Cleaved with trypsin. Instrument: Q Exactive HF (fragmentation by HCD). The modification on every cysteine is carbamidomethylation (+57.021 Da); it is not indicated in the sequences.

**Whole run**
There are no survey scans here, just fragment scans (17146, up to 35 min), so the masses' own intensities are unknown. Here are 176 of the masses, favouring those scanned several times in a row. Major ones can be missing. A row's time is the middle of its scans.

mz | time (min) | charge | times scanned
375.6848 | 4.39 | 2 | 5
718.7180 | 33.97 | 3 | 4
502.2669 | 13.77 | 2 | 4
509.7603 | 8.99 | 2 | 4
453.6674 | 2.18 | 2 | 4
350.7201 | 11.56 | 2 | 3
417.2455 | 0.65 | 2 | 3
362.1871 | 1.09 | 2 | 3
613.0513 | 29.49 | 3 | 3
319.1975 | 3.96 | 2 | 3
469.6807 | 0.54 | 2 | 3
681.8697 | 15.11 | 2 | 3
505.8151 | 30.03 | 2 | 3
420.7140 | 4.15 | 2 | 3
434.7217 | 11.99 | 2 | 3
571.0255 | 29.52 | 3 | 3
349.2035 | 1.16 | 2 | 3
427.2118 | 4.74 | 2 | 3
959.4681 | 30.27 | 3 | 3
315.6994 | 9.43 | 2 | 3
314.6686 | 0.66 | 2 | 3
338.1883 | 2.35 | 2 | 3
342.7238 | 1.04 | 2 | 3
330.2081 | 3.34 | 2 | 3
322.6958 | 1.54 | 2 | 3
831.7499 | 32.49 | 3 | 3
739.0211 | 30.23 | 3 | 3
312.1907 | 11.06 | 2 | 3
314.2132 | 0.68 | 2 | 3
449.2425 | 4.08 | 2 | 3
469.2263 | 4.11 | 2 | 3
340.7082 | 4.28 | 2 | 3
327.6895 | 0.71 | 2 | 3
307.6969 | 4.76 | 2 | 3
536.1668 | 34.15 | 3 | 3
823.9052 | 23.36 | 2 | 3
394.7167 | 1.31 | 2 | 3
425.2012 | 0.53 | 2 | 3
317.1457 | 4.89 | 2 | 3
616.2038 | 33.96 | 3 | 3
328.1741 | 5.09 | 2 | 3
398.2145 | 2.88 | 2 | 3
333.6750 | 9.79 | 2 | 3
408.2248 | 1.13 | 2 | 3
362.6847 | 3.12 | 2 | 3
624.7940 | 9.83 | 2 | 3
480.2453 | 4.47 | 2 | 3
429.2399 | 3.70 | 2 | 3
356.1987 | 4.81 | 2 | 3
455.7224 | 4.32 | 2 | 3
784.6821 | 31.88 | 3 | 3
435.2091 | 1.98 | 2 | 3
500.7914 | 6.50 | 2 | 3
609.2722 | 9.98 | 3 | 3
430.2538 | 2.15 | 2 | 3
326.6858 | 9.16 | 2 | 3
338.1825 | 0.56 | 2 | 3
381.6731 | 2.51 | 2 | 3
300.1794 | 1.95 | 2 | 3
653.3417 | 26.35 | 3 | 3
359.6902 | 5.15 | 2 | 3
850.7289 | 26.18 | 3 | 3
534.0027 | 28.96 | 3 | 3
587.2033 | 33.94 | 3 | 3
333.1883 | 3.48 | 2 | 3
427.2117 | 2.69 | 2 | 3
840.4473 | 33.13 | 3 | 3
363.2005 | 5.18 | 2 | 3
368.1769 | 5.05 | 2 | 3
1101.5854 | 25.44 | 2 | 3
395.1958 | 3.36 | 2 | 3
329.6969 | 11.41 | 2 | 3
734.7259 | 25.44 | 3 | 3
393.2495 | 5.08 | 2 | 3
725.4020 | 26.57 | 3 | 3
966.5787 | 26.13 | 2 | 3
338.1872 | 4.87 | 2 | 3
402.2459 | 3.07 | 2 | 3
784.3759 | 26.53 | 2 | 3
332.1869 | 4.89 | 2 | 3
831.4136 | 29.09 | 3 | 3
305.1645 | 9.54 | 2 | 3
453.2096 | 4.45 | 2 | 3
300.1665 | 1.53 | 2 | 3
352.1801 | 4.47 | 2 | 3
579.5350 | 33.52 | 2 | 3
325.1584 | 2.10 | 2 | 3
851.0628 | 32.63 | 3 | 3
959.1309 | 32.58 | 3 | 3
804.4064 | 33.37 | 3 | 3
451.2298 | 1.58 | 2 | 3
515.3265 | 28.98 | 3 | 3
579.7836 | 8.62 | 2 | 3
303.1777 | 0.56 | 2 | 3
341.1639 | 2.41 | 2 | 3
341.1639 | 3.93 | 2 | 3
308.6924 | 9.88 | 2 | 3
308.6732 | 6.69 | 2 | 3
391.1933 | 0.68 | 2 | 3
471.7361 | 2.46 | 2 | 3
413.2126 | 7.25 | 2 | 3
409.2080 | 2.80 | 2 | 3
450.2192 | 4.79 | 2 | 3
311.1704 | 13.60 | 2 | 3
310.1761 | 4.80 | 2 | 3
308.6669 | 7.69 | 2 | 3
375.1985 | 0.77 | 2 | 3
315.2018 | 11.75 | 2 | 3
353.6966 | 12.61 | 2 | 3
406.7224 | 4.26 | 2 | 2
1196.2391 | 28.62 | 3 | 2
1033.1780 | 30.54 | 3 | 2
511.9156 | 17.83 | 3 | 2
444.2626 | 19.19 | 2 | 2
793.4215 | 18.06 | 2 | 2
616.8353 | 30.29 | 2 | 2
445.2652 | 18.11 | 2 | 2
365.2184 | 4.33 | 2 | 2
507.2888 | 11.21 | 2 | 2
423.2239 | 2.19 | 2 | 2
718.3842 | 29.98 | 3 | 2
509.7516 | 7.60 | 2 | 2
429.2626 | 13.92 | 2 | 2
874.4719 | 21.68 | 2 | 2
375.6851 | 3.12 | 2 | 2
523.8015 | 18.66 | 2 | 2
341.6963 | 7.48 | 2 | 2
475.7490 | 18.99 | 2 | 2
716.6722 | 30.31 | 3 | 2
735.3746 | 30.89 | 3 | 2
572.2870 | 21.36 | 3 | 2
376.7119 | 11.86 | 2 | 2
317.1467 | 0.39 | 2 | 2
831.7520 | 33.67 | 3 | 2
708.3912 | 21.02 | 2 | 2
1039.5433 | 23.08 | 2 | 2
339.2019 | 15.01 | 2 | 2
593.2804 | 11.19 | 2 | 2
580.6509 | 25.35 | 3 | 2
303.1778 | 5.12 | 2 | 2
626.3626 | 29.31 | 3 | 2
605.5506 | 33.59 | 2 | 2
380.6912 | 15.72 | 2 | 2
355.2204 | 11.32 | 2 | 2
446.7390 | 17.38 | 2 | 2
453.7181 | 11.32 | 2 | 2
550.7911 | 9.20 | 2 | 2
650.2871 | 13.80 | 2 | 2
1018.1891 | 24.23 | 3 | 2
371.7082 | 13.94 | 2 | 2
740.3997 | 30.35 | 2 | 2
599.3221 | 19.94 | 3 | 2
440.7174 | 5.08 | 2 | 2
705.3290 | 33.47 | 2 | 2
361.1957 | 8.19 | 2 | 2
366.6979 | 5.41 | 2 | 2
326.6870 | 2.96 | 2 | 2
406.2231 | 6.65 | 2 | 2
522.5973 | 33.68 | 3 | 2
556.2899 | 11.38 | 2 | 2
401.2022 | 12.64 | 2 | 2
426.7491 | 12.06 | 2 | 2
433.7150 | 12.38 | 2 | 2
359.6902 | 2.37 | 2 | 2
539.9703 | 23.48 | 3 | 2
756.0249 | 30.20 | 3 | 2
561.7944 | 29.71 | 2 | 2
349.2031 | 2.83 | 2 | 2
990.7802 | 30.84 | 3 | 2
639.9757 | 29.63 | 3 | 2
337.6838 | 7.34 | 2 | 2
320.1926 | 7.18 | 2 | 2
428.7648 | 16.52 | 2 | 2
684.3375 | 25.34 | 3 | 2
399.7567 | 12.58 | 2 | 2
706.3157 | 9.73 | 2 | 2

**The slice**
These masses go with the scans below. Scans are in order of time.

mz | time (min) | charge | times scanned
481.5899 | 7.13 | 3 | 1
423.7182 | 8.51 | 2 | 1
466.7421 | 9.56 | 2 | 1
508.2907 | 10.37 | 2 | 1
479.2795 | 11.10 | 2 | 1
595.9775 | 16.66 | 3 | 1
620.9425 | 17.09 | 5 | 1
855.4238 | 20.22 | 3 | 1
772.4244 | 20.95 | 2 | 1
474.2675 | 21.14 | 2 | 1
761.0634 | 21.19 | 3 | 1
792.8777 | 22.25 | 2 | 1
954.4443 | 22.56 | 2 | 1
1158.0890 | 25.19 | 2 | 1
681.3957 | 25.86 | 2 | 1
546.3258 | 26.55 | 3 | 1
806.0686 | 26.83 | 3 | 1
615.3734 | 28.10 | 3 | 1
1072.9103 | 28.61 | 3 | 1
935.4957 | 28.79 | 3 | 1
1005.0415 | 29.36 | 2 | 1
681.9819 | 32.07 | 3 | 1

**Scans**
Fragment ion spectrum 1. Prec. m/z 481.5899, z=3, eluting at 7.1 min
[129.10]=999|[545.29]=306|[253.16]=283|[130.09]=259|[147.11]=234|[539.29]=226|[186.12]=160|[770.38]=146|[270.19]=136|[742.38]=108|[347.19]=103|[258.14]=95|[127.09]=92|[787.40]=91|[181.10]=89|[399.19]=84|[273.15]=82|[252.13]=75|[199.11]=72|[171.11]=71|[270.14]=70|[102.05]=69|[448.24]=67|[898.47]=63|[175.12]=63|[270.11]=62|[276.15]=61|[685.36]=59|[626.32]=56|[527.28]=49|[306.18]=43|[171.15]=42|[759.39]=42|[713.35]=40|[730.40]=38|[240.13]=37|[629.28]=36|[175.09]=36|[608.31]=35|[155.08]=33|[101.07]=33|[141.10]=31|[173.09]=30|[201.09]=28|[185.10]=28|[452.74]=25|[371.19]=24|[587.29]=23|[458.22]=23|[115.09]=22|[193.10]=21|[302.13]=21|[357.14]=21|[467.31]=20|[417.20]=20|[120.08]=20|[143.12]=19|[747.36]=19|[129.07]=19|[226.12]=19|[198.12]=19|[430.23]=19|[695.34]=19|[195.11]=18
Fragment matches:
* 102.05 = immonium E
* 127.09 = b2-NH3²⁺
* 129.10 = y1-H2O
* 130.09 = y1-NH3
* 147.11 = y1
* 155.08 = int. PG
* 171.11 = int. PT-CO
* 173.09 = int. TA
* 175.12 = b3-H2O²⁺
* 181.10 = int. PT-H2O
* 186.12 = int. GK
* 199.11 = int. PT
* 201.09 = int. AE
* 252.13 = int. PTA-H2O
* 253.16 = b2-NH3
* 258.14 = y2-H2O
* 270.11 = int. PGD
* 270.14 = int. PTA
* 270.19 = b2
* 273.15 = y5²⁺
* 276.15 = y2
* 302.13 = int. TAE
* 347.19 = y3
* 357.14 = int. PGDS
* 399.19 = int. PTAE
* 430.23 = y4-H2O
* 448.24 = y4
* 452.74 = y9²⁺
* 527.28 = y5-H2O
* 539.29 = b5
* 545.29 = y5
* 587.29 = y12²⁺
* 608.31 = b6-H2O
* 626.32 = b6
* 685.36 = a7
* 695.34 = b7-H2O
* 713.35 = b7
* 730.40 = y7
* 742.38 = a8
* 770.38 = b8
* 898.47 = b9
Rank 1: IRPGDSSGKPTAEK
Estimated probability: 0.99

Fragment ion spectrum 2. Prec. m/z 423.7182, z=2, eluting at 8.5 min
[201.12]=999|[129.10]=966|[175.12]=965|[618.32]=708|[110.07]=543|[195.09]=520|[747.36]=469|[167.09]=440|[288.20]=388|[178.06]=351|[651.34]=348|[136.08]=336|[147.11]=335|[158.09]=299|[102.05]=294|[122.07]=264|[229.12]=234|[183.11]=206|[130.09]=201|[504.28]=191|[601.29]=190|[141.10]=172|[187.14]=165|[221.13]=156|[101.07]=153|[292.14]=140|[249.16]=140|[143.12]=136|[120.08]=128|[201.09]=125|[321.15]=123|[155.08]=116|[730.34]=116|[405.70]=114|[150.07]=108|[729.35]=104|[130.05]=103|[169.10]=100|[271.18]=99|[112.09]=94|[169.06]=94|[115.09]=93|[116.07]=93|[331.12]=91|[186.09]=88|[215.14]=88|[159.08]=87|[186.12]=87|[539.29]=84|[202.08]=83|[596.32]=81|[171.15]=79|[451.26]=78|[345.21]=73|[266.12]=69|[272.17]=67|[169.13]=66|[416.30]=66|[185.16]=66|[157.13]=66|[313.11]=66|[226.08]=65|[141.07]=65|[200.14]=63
Fragment matches:
* 102.05 = immonium E
* 112.09 = immonium R-NH3
* 158.09 = y1-NH3
* 175.12 = y1
* 201.12 = a2
* 229.12 = b2
* 271.18 = y2-NH3
* 288.20 = y2
* 313.11 = int. ENS-H2O
* 331.12 = int. ENS
* 504.28 = y4
* 601.29 = y5-NH3
* 618.32 = y5
* 729.35 = y6-H2O
* 730.34 = y6-NH3
* 747.36 = y6
Rank 1: VENSELR
Estimated probability: 0.98

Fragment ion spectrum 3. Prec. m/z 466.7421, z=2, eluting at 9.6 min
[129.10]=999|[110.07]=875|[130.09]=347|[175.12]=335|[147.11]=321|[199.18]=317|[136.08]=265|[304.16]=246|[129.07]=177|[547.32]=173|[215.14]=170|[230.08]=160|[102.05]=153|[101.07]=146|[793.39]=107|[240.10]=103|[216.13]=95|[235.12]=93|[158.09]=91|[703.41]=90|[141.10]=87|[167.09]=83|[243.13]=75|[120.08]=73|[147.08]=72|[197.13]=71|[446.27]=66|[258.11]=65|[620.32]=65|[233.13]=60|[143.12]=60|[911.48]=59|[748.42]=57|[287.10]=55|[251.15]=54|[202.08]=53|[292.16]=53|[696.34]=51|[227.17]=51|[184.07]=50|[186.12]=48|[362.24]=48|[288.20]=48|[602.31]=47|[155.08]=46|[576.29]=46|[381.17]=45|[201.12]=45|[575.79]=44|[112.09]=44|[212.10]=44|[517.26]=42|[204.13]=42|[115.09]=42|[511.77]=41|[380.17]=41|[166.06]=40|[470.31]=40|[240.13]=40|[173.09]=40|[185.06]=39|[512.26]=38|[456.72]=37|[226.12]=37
Fragment matches:
* 112.09 = immonium R-NH3
* 158.09 = y1-NH3
* 175.12 = y1
* 202.08 = a2
* 230.08 = b2
* 287.10 = b3
* 446.27 = y4
* 547.32 = y5
* 703.41 = y7
Rank 1: NDGVTATVR
Estimated probability: 0.90
Apparently also in the isolation window: LLEQYKEESKK, 3+, precursor 465.59. Ions: y1 147.11, b2 227.17, y3 362.24, y5 620.32, y6 748.42, y7 911.48

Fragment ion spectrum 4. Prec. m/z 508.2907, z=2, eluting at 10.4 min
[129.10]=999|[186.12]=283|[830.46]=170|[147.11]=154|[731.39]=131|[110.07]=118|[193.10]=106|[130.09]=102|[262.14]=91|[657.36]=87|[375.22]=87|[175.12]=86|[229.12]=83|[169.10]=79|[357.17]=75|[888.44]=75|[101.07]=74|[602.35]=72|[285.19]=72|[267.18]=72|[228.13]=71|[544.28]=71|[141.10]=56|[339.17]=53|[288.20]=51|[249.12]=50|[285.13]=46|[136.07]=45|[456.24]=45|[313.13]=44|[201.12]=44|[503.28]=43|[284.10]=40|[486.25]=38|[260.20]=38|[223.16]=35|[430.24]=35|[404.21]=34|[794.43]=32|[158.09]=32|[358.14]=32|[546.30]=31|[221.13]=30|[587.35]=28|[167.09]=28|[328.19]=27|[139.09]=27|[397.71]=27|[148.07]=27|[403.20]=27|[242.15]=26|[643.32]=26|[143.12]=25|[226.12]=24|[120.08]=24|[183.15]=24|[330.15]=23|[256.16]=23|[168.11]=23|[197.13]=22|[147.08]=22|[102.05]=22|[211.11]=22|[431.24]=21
Fragment matches:
* 101.07 = immonium Q
* 102.05 = immonium E
* 129.10 = y1-H2O
* 130.09 = y1-NH3
* 147.11 = y1
* 168.11 = b2-H2O
* 169.10 = b2-NH3
* 186.12 = b2
* 262.14 = y2
* 267.18 = b3-H2O
* 285.19 = b3
* 328.19 = int. VEV
* 339.17 = int. EVQ-H2O
* 357.17 = int. EVQ
* 375.22 = y3
* 456.24 = int. VEVQ
* 486.25 = y4-NH3
* 503.28 = y4
* 602.35 = y5
* 731.39 = y6
* 830.46 = y7
Rank 1: GKVEVQLDK
Estimated probability: 0.99

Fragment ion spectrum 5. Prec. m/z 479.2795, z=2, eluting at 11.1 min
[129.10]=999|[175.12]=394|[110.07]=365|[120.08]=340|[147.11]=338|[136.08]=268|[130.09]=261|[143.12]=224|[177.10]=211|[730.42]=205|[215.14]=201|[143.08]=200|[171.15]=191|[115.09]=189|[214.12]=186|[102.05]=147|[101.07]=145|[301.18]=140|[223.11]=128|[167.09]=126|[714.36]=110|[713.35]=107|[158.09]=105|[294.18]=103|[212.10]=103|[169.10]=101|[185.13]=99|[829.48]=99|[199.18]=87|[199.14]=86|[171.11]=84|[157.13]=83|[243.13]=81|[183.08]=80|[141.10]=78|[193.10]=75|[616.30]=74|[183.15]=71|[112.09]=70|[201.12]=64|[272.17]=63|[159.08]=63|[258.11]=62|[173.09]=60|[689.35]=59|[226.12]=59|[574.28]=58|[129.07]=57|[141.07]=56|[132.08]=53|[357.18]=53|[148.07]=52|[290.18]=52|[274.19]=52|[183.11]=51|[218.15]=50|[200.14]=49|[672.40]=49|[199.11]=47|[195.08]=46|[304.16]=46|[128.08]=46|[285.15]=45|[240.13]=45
Fragment matches: none made
Rank 1: none found

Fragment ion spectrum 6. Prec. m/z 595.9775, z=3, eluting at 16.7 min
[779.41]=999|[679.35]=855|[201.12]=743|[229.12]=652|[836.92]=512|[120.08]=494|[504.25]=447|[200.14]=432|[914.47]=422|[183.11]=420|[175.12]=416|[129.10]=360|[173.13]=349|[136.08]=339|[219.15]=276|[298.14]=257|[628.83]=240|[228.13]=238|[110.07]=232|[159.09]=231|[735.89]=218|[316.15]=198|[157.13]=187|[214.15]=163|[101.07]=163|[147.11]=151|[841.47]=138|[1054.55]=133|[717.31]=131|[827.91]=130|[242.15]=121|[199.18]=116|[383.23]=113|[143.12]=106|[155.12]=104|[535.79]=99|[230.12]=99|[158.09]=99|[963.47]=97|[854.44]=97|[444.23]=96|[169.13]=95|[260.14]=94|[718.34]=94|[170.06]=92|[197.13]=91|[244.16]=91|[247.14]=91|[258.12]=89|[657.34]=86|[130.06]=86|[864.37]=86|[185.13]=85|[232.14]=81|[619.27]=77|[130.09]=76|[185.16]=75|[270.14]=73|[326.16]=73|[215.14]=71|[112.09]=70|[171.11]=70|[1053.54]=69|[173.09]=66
Fragment matches:
* 112.09 = immonium R-NH3
* 158.09 = y1-NH3
* 159.09 = immonium W
* 169.13 = int. PV-CO
* 175.12 = y1
* 197.13 = int. PV
* 201.12 = a2
* 215.14 = int. IT
* 229.12 = b2
* 298.14 = b3-H2O
* 316.15 = b3
* 444.23 = int. TWR
* 504.25 = y4
* 535.79 = y9²⁺
* 619.27 = y5
* 628.83 = y10²⁺
* 679.35 = y11²⁺
* 735.89 = y12²⁺
* 779.41 = y13²⁺
* 827.91 = y14-H2O²⁺
* 836.92 = y14²⁺
* 854.44 = b7-H2O
* 914.47 = y8
* 1053.54 = y9-NH3
Rank 1: LDSITWRPVVDNNTR
Estimated probability: 0.99

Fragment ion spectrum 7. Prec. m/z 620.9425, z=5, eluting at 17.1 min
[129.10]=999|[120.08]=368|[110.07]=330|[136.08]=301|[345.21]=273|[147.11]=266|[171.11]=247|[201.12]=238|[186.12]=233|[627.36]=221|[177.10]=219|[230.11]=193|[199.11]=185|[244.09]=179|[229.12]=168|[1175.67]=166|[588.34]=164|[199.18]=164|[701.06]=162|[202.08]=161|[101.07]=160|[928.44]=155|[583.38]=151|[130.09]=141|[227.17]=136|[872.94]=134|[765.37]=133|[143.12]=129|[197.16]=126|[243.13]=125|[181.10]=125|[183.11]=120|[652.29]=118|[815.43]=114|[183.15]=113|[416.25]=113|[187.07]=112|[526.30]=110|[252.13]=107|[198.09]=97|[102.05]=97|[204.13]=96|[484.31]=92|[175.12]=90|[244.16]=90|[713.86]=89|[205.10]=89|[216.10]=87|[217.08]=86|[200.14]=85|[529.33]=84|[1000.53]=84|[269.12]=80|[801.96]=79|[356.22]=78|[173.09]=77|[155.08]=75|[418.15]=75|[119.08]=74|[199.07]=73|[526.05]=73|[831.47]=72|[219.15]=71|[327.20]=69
Fragment matches:
* 101.07 = immonium Q
* 102.05 = immonium E
* 110.07 = immonium H
* 129.10 = y1-H2O
* 130.09 = y1-NH3
* 147.11 = y1
* 327.20 = y3-H2O
* 345.21 = y3
* 356.22 = int. ILE
* 416.25 = y4
* 418.15 = int. SNTD
* 484.31 = b4
* 529.33 = y5
* 583.38 = b5
* 588.34 = y11²⁺
* 701.06 = y20³⁺
* 801.96 = y15²⁺
* 1000.53 = b9
* 1175.67 = y11
Rank 1: KILEVSNTDPTATQLEGKPLADHLLAPTK
Estimated probability: 0.90

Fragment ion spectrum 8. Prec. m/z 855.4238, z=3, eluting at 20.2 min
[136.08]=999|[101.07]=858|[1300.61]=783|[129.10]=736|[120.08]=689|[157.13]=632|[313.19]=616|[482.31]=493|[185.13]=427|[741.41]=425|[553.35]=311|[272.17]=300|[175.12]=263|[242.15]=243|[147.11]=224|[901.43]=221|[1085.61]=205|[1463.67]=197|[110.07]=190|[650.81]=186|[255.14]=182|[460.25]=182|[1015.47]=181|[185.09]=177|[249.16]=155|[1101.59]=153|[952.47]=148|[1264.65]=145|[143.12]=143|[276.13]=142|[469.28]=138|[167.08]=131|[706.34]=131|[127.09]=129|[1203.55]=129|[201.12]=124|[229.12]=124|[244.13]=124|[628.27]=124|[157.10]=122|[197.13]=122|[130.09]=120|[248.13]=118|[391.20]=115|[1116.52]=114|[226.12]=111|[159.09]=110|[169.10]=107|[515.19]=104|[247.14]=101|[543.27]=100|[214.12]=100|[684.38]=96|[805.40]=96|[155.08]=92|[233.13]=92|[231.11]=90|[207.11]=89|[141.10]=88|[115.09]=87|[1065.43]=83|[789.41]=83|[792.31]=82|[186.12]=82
Fragment matches:
* 101.07 = immonium Q
* 120.08 = immonium F
* 136.08 = immonium Y
* 141.10 = int. AP-CO
* 157.10 = int. PS-CO
* 157.13 = a2
* 167.08 = int. PS-H2O
* 169.10 = int. AP
* 175.12 = y1
* 185.09 = int. PS
* 185.13 = b2
* 242.15 = int. LQ
* 244.13 = int. DK
* 247.14 = int. FV
* 255.14 = y2-NH3
* 272.17 = y2
* 276.13 = int. QF
* 313.19 = b3
* 460.25 = b4
* 482.31 = y4
* 553.35 = y5
* 650.81 = y12²⁺
* 684.38 = y6
* 741.41 = y7
* 901.43 = y8
* 1015.47 = y9
* 1101.59 = b10
* 1116.52 = y10
* 1203.55 = y11
* 1264.65 = b11
* 1300.61 = y12
* 1463.67 = y13
Rank 1: ALQFVDADKLYPSTNCGMAPLPR
Estimated probability: 0.99

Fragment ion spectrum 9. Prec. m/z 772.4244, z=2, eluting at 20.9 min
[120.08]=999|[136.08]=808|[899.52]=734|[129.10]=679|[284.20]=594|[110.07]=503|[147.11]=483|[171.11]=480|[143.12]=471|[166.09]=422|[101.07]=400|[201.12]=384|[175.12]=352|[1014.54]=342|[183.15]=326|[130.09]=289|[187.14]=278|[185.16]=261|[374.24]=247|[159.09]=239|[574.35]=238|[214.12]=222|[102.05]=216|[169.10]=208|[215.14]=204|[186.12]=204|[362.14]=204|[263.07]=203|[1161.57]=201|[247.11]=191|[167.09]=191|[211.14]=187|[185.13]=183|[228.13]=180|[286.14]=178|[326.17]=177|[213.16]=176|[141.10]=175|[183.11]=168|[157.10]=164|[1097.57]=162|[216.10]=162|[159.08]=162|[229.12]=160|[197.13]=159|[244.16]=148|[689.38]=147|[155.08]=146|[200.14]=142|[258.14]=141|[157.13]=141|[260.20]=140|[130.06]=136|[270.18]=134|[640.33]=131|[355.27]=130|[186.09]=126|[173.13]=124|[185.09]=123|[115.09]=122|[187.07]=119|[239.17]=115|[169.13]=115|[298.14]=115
Fragment matches:
* 129.10 = y1-H2O
* 130.09 = y1-NH3
* 143.12 = a2
* 147.11 = y1
* 171.11 = b2
* 260.20 = y2
* 270.18 = int. GIV
* 284.20 = b3
* 326.17 = int. DPI
* 362.14 = int. VM(ox)D
* 374.24 = y3
* 574.35 = y5
* 689.38 = y6
* 899.52 = y8
* 1014.54 = y9
* 1097.57 = y10-CH4SO
* 1161.57 = y10
Rank 1: LGIVM(ox)DPIDSINIK
Estimated probability: 0.99

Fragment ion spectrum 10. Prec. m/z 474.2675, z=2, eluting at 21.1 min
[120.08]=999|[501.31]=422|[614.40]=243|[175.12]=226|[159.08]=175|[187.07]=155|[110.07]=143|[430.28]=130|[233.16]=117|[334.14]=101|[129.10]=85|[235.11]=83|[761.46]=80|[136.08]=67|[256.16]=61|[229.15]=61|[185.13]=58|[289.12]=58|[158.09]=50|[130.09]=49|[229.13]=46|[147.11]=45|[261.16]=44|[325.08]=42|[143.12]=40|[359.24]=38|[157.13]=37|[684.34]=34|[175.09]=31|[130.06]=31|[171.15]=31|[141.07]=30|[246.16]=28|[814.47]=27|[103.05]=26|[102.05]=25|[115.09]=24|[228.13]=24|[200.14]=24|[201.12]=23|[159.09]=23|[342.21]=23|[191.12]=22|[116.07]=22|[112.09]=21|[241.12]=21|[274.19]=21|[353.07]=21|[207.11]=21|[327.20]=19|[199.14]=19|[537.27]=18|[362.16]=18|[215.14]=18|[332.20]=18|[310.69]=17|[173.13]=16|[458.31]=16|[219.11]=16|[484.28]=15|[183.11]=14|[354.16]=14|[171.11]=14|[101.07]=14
Fragment matches:
* 112.09 = immonium R-NH3
* 120.08 = immonium F
* 157.13 = int. LA-CO
* 158.09 = y1-NH3
* 159.08 = a2
* 175.12 = y1
* 185.13 = int. LA
* 187.07 = b2
* 191.12 = int. AF-CO
* 219.11 = int. AF
* 229.13 = y2-NH3
* 233.16 = int. FL-CO
* 246.16 = y2
* 256.16 = int. LAA
* 261.16 = int. FL
* 327.20 = int. AALA
* 332.20 = int. AFL
* 334.14 = b3
* 342.21 = y3-NH3
* 359.24 = y3
* 430.28 = y4
* 484.28 = y5-NH3
* 501.31 = y5
* 614.40 = y6
* 761.46 = y7
Rank 1: DAFLAALAR
Estimated probability: 0.99

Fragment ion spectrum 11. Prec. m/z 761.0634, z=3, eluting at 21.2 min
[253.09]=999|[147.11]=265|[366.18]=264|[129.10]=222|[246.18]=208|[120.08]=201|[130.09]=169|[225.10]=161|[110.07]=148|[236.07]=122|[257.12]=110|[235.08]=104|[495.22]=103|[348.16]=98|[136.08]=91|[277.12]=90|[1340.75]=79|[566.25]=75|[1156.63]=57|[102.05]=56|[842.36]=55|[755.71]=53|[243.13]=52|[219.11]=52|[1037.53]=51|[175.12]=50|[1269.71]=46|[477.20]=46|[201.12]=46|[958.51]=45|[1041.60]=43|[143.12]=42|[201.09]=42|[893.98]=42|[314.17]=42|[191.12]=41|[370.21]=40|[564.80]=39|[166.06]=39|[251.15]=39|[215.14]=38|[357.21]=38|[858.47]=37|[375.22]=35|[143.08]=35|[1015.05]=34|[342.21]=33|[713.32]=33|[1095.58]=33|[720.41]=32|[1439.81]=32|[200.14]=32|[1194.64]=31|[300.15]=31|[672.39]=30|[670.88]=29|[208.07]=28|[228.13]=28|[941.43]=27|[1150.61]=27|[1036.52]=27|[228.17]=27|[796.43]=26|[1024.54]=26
Fragment matches:
* 102.05 = immonium E
* 110.07 = immonium H
* 120.08 = immonium F
* 129.10 = y1-H2O
* 130.09 = y1-NH3
* 147.11 = y1
* 191.12 = int. AF-CO
* 201.09 = int. EA
* 201.12 = int. TV
* 215.14 = int. LE-CO
* 219.11 = int. AF
* 225.10 = a2
* 228.17 = y2-H2O
* 235.08 = b2-H2O
* 243.13 = int. LE
* 246.18 = y2
* 251.15 = int. HL
* 253.09 = b2
* 277.12 = int. FE
* 300.15 = int. EVA
* 314.17 = int. LEA
* 348.16 = b6-H2O²⁺
* 357.21 = y3-H2O
* 366.18 = b3
* 375.22 = y3
* 495.22 = b4
* 566.25 = b5
* 670.88 = y12²⁺
* 672.39 = y6
* 713.32 = b6
* 720.41 = y13²⁺
* 842.36 = b7
* 858.47 = y15²⁺
* 893.98 = y16²⁺
* 941.43 = b8
* 958.51 = y17²⁺
* 1015.05 = y18²⁺
* 1041.60 = y9
* 1156.63 = y10
* 1269.71 = y11
* 1340.75 = y12
* 1439.81 = y13
Rank 1: DHLEAFEVALDNVRPTVEVK
Estimated probability: 0.99

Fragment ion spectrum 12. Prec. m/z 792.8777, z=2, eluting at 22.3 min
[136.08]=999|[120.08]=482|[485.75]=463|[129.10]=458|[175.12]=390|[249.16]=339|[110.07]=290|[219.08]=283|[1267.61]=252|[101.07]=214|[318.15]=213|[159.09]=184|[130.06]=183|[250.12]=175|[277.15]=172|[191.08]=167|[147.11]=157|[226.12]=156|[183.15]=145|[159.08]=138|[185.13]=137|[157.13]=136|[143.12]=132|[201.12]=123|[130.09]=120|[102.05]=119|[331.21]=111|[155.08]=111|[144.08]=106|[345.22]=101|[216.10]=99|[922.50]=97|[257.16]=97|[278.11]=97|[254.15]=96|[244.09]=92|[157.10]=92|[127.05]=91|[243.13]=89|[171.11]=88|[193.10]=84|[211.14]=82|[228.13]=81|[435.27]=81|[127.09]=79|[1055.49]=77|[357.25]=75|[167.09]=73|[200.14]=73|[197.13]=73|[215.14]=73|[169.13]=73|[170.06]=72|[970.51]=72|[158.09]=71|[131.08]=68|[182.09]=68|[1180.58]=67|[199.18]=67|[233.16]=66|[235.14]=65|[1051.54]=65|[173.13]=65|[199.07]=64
Fragment matches:
* 102.05 = immonium E
* 120.08 = immonium F
* 155.08 = b2-CH4SO
* 158.09 = y1-NH3
* 175.12 = y1
* 191.08 = a2
* 219.08 = b2
* 254.15 = b3-CH4SO
* 318.15 = b3
* 435.27 = y3
* 922.50 = y8
* 1051.54 = y9
* 1180.58 = y10
* 1267.61 = y11
Rank 1: M(ox)AVSEESALTDIFR
Estimated probability: 0.99

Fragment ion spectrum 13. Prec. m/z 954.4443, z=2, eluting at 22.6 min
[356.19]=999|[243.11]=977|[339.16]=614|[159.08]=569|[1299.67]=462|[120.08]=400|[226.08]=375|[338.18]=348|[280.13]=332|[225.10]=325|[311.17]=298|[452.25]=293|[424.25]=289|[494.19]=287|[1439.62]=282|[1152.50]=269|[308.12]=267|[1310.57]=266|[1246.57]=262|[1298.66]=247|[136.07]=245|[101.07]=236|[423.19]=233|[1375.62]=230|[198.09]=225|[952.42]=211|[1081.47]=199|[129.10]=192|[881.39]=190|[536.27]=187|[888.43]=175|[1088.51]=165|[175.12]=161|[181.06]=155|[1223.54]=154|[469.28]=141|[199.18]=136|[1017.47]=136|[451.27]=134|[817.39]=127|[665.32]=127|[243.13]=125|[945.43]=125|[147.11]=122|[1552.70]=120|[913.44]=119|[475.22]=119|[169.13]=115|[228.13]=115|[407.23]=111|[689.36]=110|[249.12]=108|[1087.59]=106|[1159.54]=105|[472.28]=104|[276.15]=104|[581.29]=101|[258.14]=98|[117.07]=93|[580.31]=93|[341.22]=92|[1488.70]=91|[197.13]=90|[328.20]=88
Fragment matches:
* 101.07 = a1
* 129.10 = y1-H2O
* 147.11 = y1
* 159.08 = int. SA
* 225.10 = b2-H2O
* 226.08 = b2-NH3
* 228.13 = int. NL
* 243.11 = b2
* 243.13 = int. IE
* 258.14 = y2-H2O
* 276.15 = y2
* 328.20 = a3
* 338.18 = b3-H2O
* 339.16 = b3-NH3
* 341.22 = int. NLI
* 356.19 = b3
* 423.19 = y3
* 451.27 = b4-H2O
* 452.25 = b4-NH3
* 469.28 = b4
* 472.28 = y4-CH4SO
* 536.27 = y4
* 580.31 = b5-H2O
* 581.29 = b5-NH3
* 665.32 = y5
* 817.39 = y7-CH4SO
* 881.39 = y7
* 888.43 = y8-CH4SO
* 945.43 = precursor-H2O²⁺
* 952.42 = y8
* 1017.47 = y9-CH4SO
* 1081.47 = y9
* 1088.51 = y10-CH4SO
* 1152.50 = y10
* 1159.54 = y11-CH4SO
* 1223.54 = y11
* 1246.57 = y12-CH4SO
* 1310.57 = y12
* 1375.62 = y13-CH4SO
* 1439.62 = y13
* 1488.70 = y14-CH4SO
* 1552.70 = y14
Rank 1: QNLIESAAEASEELM(ox)EK
Estimated probability: 0.99

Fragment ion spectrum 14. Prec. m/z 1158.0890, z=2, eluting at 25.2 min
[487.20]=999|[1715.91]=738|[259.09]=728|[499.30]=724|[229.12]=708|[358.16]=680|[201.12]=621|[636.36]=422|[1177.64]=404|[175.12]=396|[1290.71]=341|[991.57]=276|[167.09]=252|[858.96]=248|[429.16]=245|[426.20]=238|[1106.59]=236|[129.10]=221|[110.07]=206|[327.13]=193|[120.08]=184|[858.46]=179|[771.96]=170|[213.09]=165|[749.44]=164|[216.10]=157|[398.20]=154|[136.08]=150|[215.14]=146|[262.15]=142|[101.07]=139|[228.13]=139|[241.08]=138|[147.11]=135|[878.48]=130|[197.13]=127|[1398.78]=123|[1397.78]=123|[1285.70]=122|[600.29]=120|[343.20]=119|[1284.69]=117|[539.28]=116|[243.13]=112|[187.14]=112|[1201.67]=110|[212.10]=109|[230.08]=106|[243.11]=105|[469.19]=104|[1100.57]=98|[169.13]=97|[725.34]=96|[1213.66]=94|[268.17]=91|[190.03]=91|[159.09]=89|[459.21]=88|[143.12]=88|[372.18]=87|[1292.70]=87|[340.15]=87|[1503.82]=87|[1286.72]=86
Fragment matches:
* 101.07 = immonium Q
* 110.07 = immonium H
* 169.13 = int. PV-CO
* 175.12 = y1
* 197.13 = int. PV
* 201.12 = a2
* 213.09 = int. PD
* 215.14 = int. LE-CO
* 228.13 = int. VQ
* 229.12 = b2
* 230.08 = int. DN
* 241.08 = int. EE-H2O
* 243.13 = int. LE
* 259.09 = int. EE
* 327.13 = int. PDN
* 340.15 = b3-H2O
* 358.16 = b3
* 426.20 = int. PDNV
* 459.21 = a4
* 469.19 = b4-H2O
* 487.20 = b4
* 499.30 = y4
* 539.28 = int. PDNVI
* 600.29 = b5
* 636.36 = y5
* 749.44 = y6
* 858.46 = y15²⁺
* 858.96 = y15²⁺ iso1
* 878.48 = y7
* 991.57 = y8
* 1100.57 = y19²⁺
* 1106.59 = y9
* 1177.64 = y10
* 1290.71 = y11
* 1503.82 = y13
* 1715.91 = y15
Rank 1: DLEEIPDNVIADLEIHPVQR
Estimated probability: 0.99

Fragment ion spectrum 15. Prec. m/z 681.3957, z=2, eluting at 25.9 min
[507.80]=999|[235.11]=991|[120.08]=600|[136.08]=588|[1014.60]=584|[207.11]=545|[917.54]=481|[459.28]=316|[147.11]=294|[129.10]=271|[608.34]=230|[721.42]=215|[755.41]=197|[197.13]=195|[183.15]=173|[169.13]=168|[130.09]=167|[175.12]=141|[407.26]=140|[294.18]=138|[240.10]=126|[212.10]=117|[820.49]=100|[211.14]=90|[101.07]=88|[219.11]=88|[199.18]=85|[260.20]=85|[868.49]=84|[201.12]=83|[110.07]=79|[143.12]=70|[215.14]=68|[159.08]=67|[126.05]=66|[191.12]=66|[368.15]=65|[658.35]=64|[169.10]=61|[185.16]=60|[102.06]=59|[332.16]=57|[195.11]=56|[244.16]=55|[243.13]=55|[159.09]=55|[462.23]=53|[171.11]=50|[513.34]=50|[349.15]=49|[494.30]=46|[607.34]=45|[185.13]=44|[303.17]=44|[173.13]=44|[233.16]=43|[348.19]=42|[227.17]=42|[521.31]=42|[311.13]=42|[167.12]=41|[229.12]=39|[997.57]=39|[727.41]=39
Fragment matches:
* 120.08 = immonium F
* 129.10 = y1-H2O
* 130.09 = y1-NH3
* 136.08 = immonium Y
* 147.11 = y1
* 167.12 = int. PP-CO
* 169.13 = int. PV-CO
* 173.13 = int. IS-CO
* 183.15 = int. LP-CO
* 185.13 = int. AL
* 195.11 = int. PP
* 197.13 = int. PV
* 201.12 = int. IS
* 207.11 = a2
* 211.14 = int. LP
* 235.11 = b2
* 260.20 = y2
* 294.18 = int. PPV
* 348.19 = b3
* 349.15 = int. SNF
* 407.26 = y3
* 459.28 = y8²⁺
* 462.23 = int. ISNF
* 507.80 = y9²⁺
* 521.31 = y4
* 608.34 = y5
* 658.35 = int. PVISNF
* 721.42 = y6
* 820.49 = y7
* 917.54 = y8
* 997.57 = y9-NH3
* 1014.60 = y9
Rank 1: YALPPVISNFIK
Estimated probability: 0.99

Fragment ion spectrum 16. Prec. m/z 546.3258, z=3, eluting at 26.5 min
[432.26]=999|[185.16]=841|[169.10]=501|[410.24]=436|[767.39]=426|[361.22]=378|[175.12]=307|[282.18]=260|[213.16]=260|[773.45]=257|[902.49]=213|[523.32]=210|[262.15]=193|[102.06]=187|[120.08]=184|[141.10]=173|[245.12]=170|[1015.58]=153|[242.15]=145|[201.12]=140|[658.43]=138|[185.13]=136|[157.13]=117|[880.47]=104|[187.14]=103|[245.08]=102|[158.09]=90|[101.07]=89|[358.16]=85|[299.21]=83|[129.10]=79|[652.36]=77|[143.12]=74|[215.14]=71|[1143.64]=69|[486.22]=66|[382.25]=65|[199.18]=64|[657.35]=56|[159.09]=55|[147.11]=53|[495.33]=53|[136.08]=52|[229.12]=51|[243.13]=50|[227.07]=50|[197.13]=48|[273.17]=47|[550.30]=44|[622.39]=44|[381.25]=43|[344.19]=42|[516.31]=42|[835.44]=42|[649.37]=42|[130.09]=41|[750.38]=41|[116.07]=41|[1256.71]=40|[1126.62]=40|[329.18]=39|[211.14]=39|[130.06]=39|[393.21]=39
Fragment matches:
* 101.07 = immonium Q
* 102.06 = immonium E
* 141.10 = int. PA-CO
* 157.13 = int. AL-CO
* 158.09 = y1-NH3
* 169.10 = int. PA
* 175.12 = y1
* 185.13 = int. AL
* 185.16 = a2
* 197.13 = int. VP
* 201.12 = int. DI-CO
* 213.16 = b2
* 215.14 = int. IE-CO
* 227.07 = int. ED-H2O
* 229.12 = int. DI
* 242.15 = int. LQ
* 243.13 = int. IE
* 245.08 = int. ED
* 245.12 = y2-NH3
* 262.15 = y2
* 273.17 = y5²⁺
* 282.18 = int. PAL
* 344.19 = y3-NH3
* 358.16 = int. IED
* 361.22 = y3
* 381.25 = b4
* 410.24 = int. PALQ
* 432.26 = y4
* 486.22 = int. QIED
* 523.32 = int. PALQI
* 622.39 = b6
* 652.36 = int. PALQIE
* 658.43 = y6
* 773.45 = y7
* 902.49 = y8
* 1015.58 = y9
* 1143.64 = y10
* 1256.71 = y11
Rank 1: LVPALQIEDILAVSR
Estimated probability: 0.99

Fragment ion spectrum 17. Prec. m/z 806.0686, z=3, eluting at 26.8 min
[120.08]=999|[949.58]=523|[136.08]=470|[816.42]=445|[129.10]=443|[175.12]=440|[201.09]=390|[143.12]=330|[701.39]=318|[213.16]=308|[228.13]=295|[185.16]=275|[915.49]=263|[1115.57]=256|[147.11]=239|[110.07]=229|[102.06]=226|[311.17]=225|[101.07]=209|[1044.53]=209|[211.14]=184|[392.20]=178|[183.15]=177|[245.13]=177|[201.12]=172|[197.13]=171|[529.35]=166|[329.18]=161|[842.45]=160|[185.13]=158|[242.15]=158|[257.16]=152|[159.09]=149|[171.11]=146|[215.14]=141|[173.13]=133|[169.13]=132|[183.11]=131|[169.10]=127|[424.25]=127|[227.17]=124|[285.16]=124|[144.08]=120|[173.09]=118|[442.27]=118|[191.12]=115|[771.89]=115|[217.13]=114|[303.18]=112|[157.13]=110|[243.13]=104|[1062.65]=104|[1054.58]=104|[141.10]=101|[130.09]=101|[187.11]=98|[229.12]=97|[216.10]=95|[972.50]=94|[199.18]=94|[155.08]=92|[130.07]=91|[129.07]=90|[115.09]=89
Fragment matches:
* 101.07 = immonium Q
* 102.06 = immonium E
* 175.12 = y1
* 228.13 = b2
* 242.15 = int. GLA
* 303.18 = y2
* 311.17 = b3-H2O
* 329.18 = b3
* 424.25 = b4-H2O
* 442.27 = b4
* 529.35 = y4
* 701.39 = y6
* 816.42 = y7
* 915.49 = y8
* 1044.53 = y9
* 1115.57 = y10
Rank 1: LNTIISEACEGLAEVDGDLIQR
Estimated probability: 0.99

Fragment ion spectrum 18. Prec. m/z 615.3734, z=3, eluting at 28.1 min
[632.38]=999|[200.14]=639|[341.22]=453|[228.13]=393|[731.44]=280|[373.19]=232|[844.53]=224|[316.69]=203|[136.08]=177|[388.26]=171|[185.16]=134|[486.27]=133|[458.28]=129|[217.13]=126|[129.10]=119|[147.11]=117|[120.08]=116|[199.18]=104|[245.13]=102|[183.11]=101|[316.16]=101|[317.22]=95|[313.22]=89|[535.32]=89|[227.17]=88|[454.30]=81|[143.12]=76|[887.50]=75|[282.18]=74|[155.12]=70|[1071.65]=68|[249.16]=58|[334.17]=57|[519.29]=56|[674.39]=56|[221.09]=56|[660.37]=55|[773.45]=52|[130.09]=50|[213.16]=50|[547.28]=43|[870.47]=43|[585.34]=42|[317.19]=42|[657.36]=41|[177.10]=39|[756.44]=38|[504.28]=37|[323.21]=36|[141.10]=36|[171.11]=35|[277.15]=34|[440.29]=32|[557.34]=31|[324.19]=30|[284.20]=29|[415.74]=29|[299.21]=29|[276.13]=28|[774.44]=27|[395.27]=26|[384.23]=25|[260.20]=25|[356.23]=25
Fragment matches:
* 120.08 = immonium F
* 129.10 = y1-H2O
* 130.09 = y1-NH3
* 136.08 = immonium Y
* 143.12 = int. GL-CO
* 147.11 = y1
* 171.11 = int. GL
* 185.16 = int. IV-CO
* 199.18 = int. LL-CO
* 200.14 = a2
* 213.16 = int. IV
* 217.13 = int. PF-CO
* 221.09 = int. YG
* 227.17 = int. LL
* 228.13 = b2
* 245.13 = int. PF
* 249.16 = int. IY-CO
* 260.20 = y2
* 276.13 = int. FAG
* 277.15 = int. IY
* 299.21 = y3-H2O
* 313.22 = a3
* 316.16 = int. PFA
* 316.69 = y6²⁺
* 323.21 = b3-H2O
* 324.19 = b3-NH3
* 334.17 = int. IYG
* 341.22 = b3
* 373.19 = int. PFAG
* 388.26 = y4
* 454.30 = b4
* 486.27 = int. PFAGI
* 535.32 = y5
* 632.38 = y6
* 657.36 = b6-NH3
* 674.39 = b6
* 731.44 = y7
Rank 1: NLLIYGLGGIVVPFAGIK
Estimated probability: 0.95

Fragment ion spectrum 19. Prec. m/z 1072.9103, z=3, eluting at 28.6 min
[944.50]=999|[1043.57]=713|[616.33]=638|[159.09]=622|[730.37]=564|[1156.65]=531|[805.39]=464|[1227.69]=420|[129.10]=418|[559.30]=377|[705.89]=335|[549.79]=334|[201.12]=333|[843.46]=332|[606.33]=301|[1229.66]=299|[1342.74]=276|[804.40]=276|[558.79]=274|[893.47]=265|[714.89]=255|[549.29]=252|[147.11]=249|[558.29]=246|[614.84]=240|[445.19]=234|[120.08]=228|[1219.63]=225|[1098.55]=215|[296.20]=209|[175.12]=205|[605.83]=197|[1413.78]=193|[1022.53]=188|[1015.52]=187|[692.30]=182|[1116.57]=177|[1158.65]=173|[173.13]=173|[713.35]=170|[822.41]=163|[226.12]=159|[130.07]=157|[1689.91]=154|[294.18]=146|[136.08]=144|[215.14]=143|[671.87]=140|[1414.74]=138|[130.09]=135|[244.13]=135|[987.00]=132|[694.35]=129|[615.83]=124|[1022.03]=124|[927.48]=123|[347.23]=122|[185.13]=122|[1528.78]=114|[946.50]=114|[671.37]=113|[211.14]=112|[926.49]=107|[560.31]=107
Fragment matches:
* 129.10 = y1-H2O
* 130.09 = y1-NH3
* 147.11 = y1
* 159.09 = immonium W
* 173.13 = int. IS-CO
* 185.13 = int. AL
* 201.12 = int. IS
* 211.14 = int. LP
* 215.14 = int. LT
* 226.12 = b2
* 347.23 = y3
* 445.19 = int. SLED
* 558.29 = b11-H2O²⁺
* 558.79 = b11-NH3²⁺
* 559.30 = y5
* 605.83 = y12-NH3²⁺
* 614.84 = b12-H2O²⁺
* 616.33 = y6
* 671.87 = b13-NH3²⁺
* 692.30 = b7-NH3
* 713.35 = y7-NH3
* 714.89 = b14-H2O²⁺
* 730.37 = y7
* 804.40 = b8-H2O
* 805.39 = b8-NH3
* 822.41 = b8
* 843.46 = y8
* 893.47 = b17-H2O²⁺
* 926.49 = y9-H2O
* 927.48 = y9-NH3
* 944.50 = y9
* 987.00 = b18-NH3²⁺
* 1015.52 = b10-NH3
* 1022.03 = b19-H2O²⁺
* 1022.53 = b19-NH3²⁺
* 1043.57 = y10
* 1116.57 = b11-NH3
* 1156.65 = y11
* 1227.69 = y12
* 1229.66 = b12-NH3
* 1342.74 = b13-NH3
* 1413.78 = y13
Rank 1: QPSASTHLPLTLISLEDWALVTLNGPDTVK
Estimated probability: 0.90

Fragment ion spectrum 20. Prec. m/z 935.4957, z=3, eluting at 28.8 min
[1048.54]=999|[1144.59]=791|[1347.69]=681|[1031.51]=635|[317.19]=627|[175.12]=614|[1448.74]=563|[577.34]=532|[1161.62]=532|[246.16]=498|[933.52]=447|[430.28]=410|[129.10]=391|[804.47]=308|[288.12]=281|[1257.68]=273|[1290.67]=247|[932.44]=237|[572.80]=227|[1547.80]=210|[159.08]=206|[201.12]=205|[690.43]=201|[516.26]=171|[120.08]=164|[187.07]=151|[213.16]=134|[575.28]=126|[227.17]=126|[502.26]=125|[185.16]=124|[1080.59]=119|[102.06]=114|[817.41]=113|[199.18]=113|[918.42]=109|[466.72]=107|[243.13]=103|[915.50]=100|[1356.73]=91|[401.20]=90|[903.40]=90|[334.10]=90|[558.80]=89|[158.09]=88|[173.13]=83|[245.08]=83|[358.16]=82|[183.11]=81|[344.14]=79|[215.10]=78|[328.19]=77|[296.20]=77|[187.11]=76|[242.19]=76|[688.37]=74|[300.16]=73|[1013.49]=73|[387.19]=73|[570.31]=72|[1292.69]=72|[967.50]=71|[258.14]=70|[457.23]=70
Fragment matches:
* 102.06 = immonium E
* 120.08 = immonium F
* 158.09 = y1-NH3
* 159.08 = int. TG
* 173.13 = int. VT-CO
* 175.12 = y1
* 183.11 = int. VT-H2O
* 185.16 = int. VL-CO
* 187.07 = int. GE
* 187.11 = int. DV-CO
* 199.18 = int. LI-CO
* 201.12 = int. VT
* 213.16 = int. VL
* 215.10 = int. DV
* 227.17 = int. LI
* 242.19 = b2
* 243.13 = int. LE
* 245.08 = int. ED
* 246.16 = y2
* 258.14 = int. VTG
* 288.12 = int. TGE
* 300.16 = int. GEL
* 317.19 = y3
* 328.19 = int. DVL
* 334.10 = int. DM(ox)A
* 344.14 = int. EDV
* 358.16 = int. LED
* 387.19 = int. VTGE
* 401.20 = int. TGEL
* 430.28 = y4
* 457.23 = int. LEDV
* 466.72 = b8²⁺
* 516.26 = b9²⁺
* 572.80 = b10²⁺
* 575.28 = b5
* 577.34 = y5
* 688.37 = b6
* 690.43 = y6
* 804.47 = y7
* 817.41 = b7
* 915.50 = y8-H2O
* 932.44 = b8
* 933.52 = y8
* 967.50 = b9-CH4SO
* 1013.49 = b9-H2O
* 1031.51 = b9
* 1048.54 = y9
* 1080.59 = b10-CH4SO
* 1144.59 = b10
* 1161.62 = y10
* 1257.68 = b11
* 1290.67 = y11
* 1347.69 = y12
* 1356.73 = b12
* 1448.74 = y13
* 1547.80 = y14
Rank 1: LKDM(ox)ALEDVLIVTGELDENLFLAAR
Estimated probability: 0.99

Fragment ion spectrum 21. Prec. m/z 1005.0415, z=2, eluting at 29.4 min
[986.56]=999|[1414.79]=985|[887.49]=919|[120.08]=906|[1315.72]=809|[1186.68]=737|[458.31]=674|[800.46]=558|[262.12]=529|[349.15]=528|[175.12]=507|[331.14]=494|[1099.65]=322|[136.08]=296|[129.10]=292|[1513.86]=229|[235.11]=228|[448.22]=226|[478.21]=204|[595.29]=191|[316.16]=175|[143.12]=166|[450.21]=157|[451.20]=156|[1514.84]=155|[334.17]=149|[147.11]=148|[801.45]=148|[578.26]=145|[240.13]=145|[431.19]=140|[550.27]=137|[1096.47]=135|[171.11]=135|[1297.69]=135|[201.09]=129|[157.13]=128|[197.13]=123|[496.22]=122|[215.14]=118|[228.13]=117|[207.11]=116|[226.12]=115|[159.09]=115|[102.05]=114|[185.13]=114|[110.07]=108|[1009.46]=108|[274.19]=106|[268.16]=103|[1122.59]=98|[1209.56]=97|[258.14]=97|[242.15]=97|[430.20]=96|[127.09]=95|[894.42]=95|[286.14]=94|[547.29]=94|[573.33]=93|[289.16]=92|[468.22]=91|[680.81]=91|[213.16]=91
Fragment matches:
* 102.05 = immonium E
* 120.08 = immonium F
* 143.12 = int. AV-CO
* 157.13 = int. AL-CO
* 171.11 = int. AV
* 175.12 = y1
* 185.13 = int. AL
* 207.11 = int. SF-CO
* 213.16 = int. LV
* 228.13 = int. GAV
* 235.11 = int. SF
* 262.12 = b2
* 274.19 = y2
* 286.14 = int. AVD
* 316.16 = int. SFV-H2O
* 331.14 = b3-H2O
* 334.17 = int. SFV
* 349.15 = b3
* 448.22 = int. NSFV
* 458.31 = y4
* 468.22 = a4
* 478.21 = b4-H2O
* 496.22 = b4
* 573.33 = y5
* 578.26 = b5-NH3
* 595.29 = b5
* 800.46 = y8
* 887.49 = y9
* 986.56 = y10
* 1099.65 = y11
* 1122.59 = b10
* 1186.68 = y12
* 1315.72 = y13
* 1414.79 = y14
* 1513.86 = y15
Rank 1: FNSFVVESLVSGAVDALVR
Estimated probability: 0.90

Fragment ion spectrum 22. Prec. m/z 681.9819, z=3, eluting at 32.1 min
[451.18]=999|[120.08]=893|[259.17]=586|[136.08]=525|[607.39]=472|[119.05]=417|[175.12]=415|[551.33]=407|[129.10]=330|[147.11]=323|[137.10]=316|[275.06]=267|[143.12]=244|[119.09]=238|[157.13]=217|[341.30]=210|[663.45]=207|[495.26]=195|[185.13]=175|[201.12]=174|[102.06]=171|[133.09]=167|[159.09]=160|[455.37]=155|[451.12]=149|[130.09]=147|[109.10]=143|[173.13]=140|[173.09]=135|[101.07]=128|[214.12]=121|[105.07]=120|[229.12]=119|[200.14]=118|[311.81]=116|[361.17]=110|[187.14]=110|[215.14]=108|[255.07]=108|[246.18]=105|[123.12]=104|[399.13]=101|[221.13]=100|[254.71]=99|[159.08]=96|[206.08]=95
Fragment matches: none made
Rank 1: no reliable match

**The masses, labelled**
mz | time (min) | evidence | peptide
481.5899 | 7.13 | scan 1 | IRPGDSSGKPTAEK
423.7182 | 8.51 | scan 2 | VENSELR
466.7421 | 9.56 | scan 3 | NDGVTATVR
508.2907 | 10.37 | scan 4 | GKVEVQLDK
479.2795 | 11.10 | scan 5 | not assigned
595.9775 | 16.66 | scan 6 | LDSITWRPVVDNNTR
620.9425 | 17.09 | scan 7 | KILEVSNTDPTATQLEGKPLADHLLAPTK
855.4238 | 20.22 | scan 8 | ALQFVDADKLYPSTNCGMAPLPR
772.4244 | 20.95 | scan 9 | LGIVM(ox)DPIDSINIK
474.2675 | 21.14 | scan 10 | DAFLAALAR
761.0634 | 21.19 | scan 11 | DHLEAFEVALDNVRPTVEVK
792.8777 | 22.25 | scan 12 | M(ox)AVSEESALTDIFR
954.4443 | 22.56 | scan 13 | QNLIESAAEASEELM(ox)EK
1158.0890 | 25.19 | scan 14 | DLEEIPDNVIADLEIHPVQR
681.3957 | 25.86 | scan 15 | YALPPVISNFIK
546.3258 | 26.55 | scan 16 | LVPALQIEDILAVSR
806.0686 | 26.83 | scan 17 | LNTIISEACEGLAEVDGDLIQR
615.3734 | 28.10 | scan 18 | NLLIYGLGGIVVPFAGIK
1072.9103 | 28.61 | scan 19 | QPSASTHLPLTLISLEDWALVTLNGPDTVK
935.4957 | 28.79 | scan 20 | LKDM(ox)ALEDVLIVTGELDENLFLAAR
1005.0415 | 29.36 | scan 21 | FNSFVVESLVSGAVDALVR
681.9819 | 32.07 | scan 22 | not assigned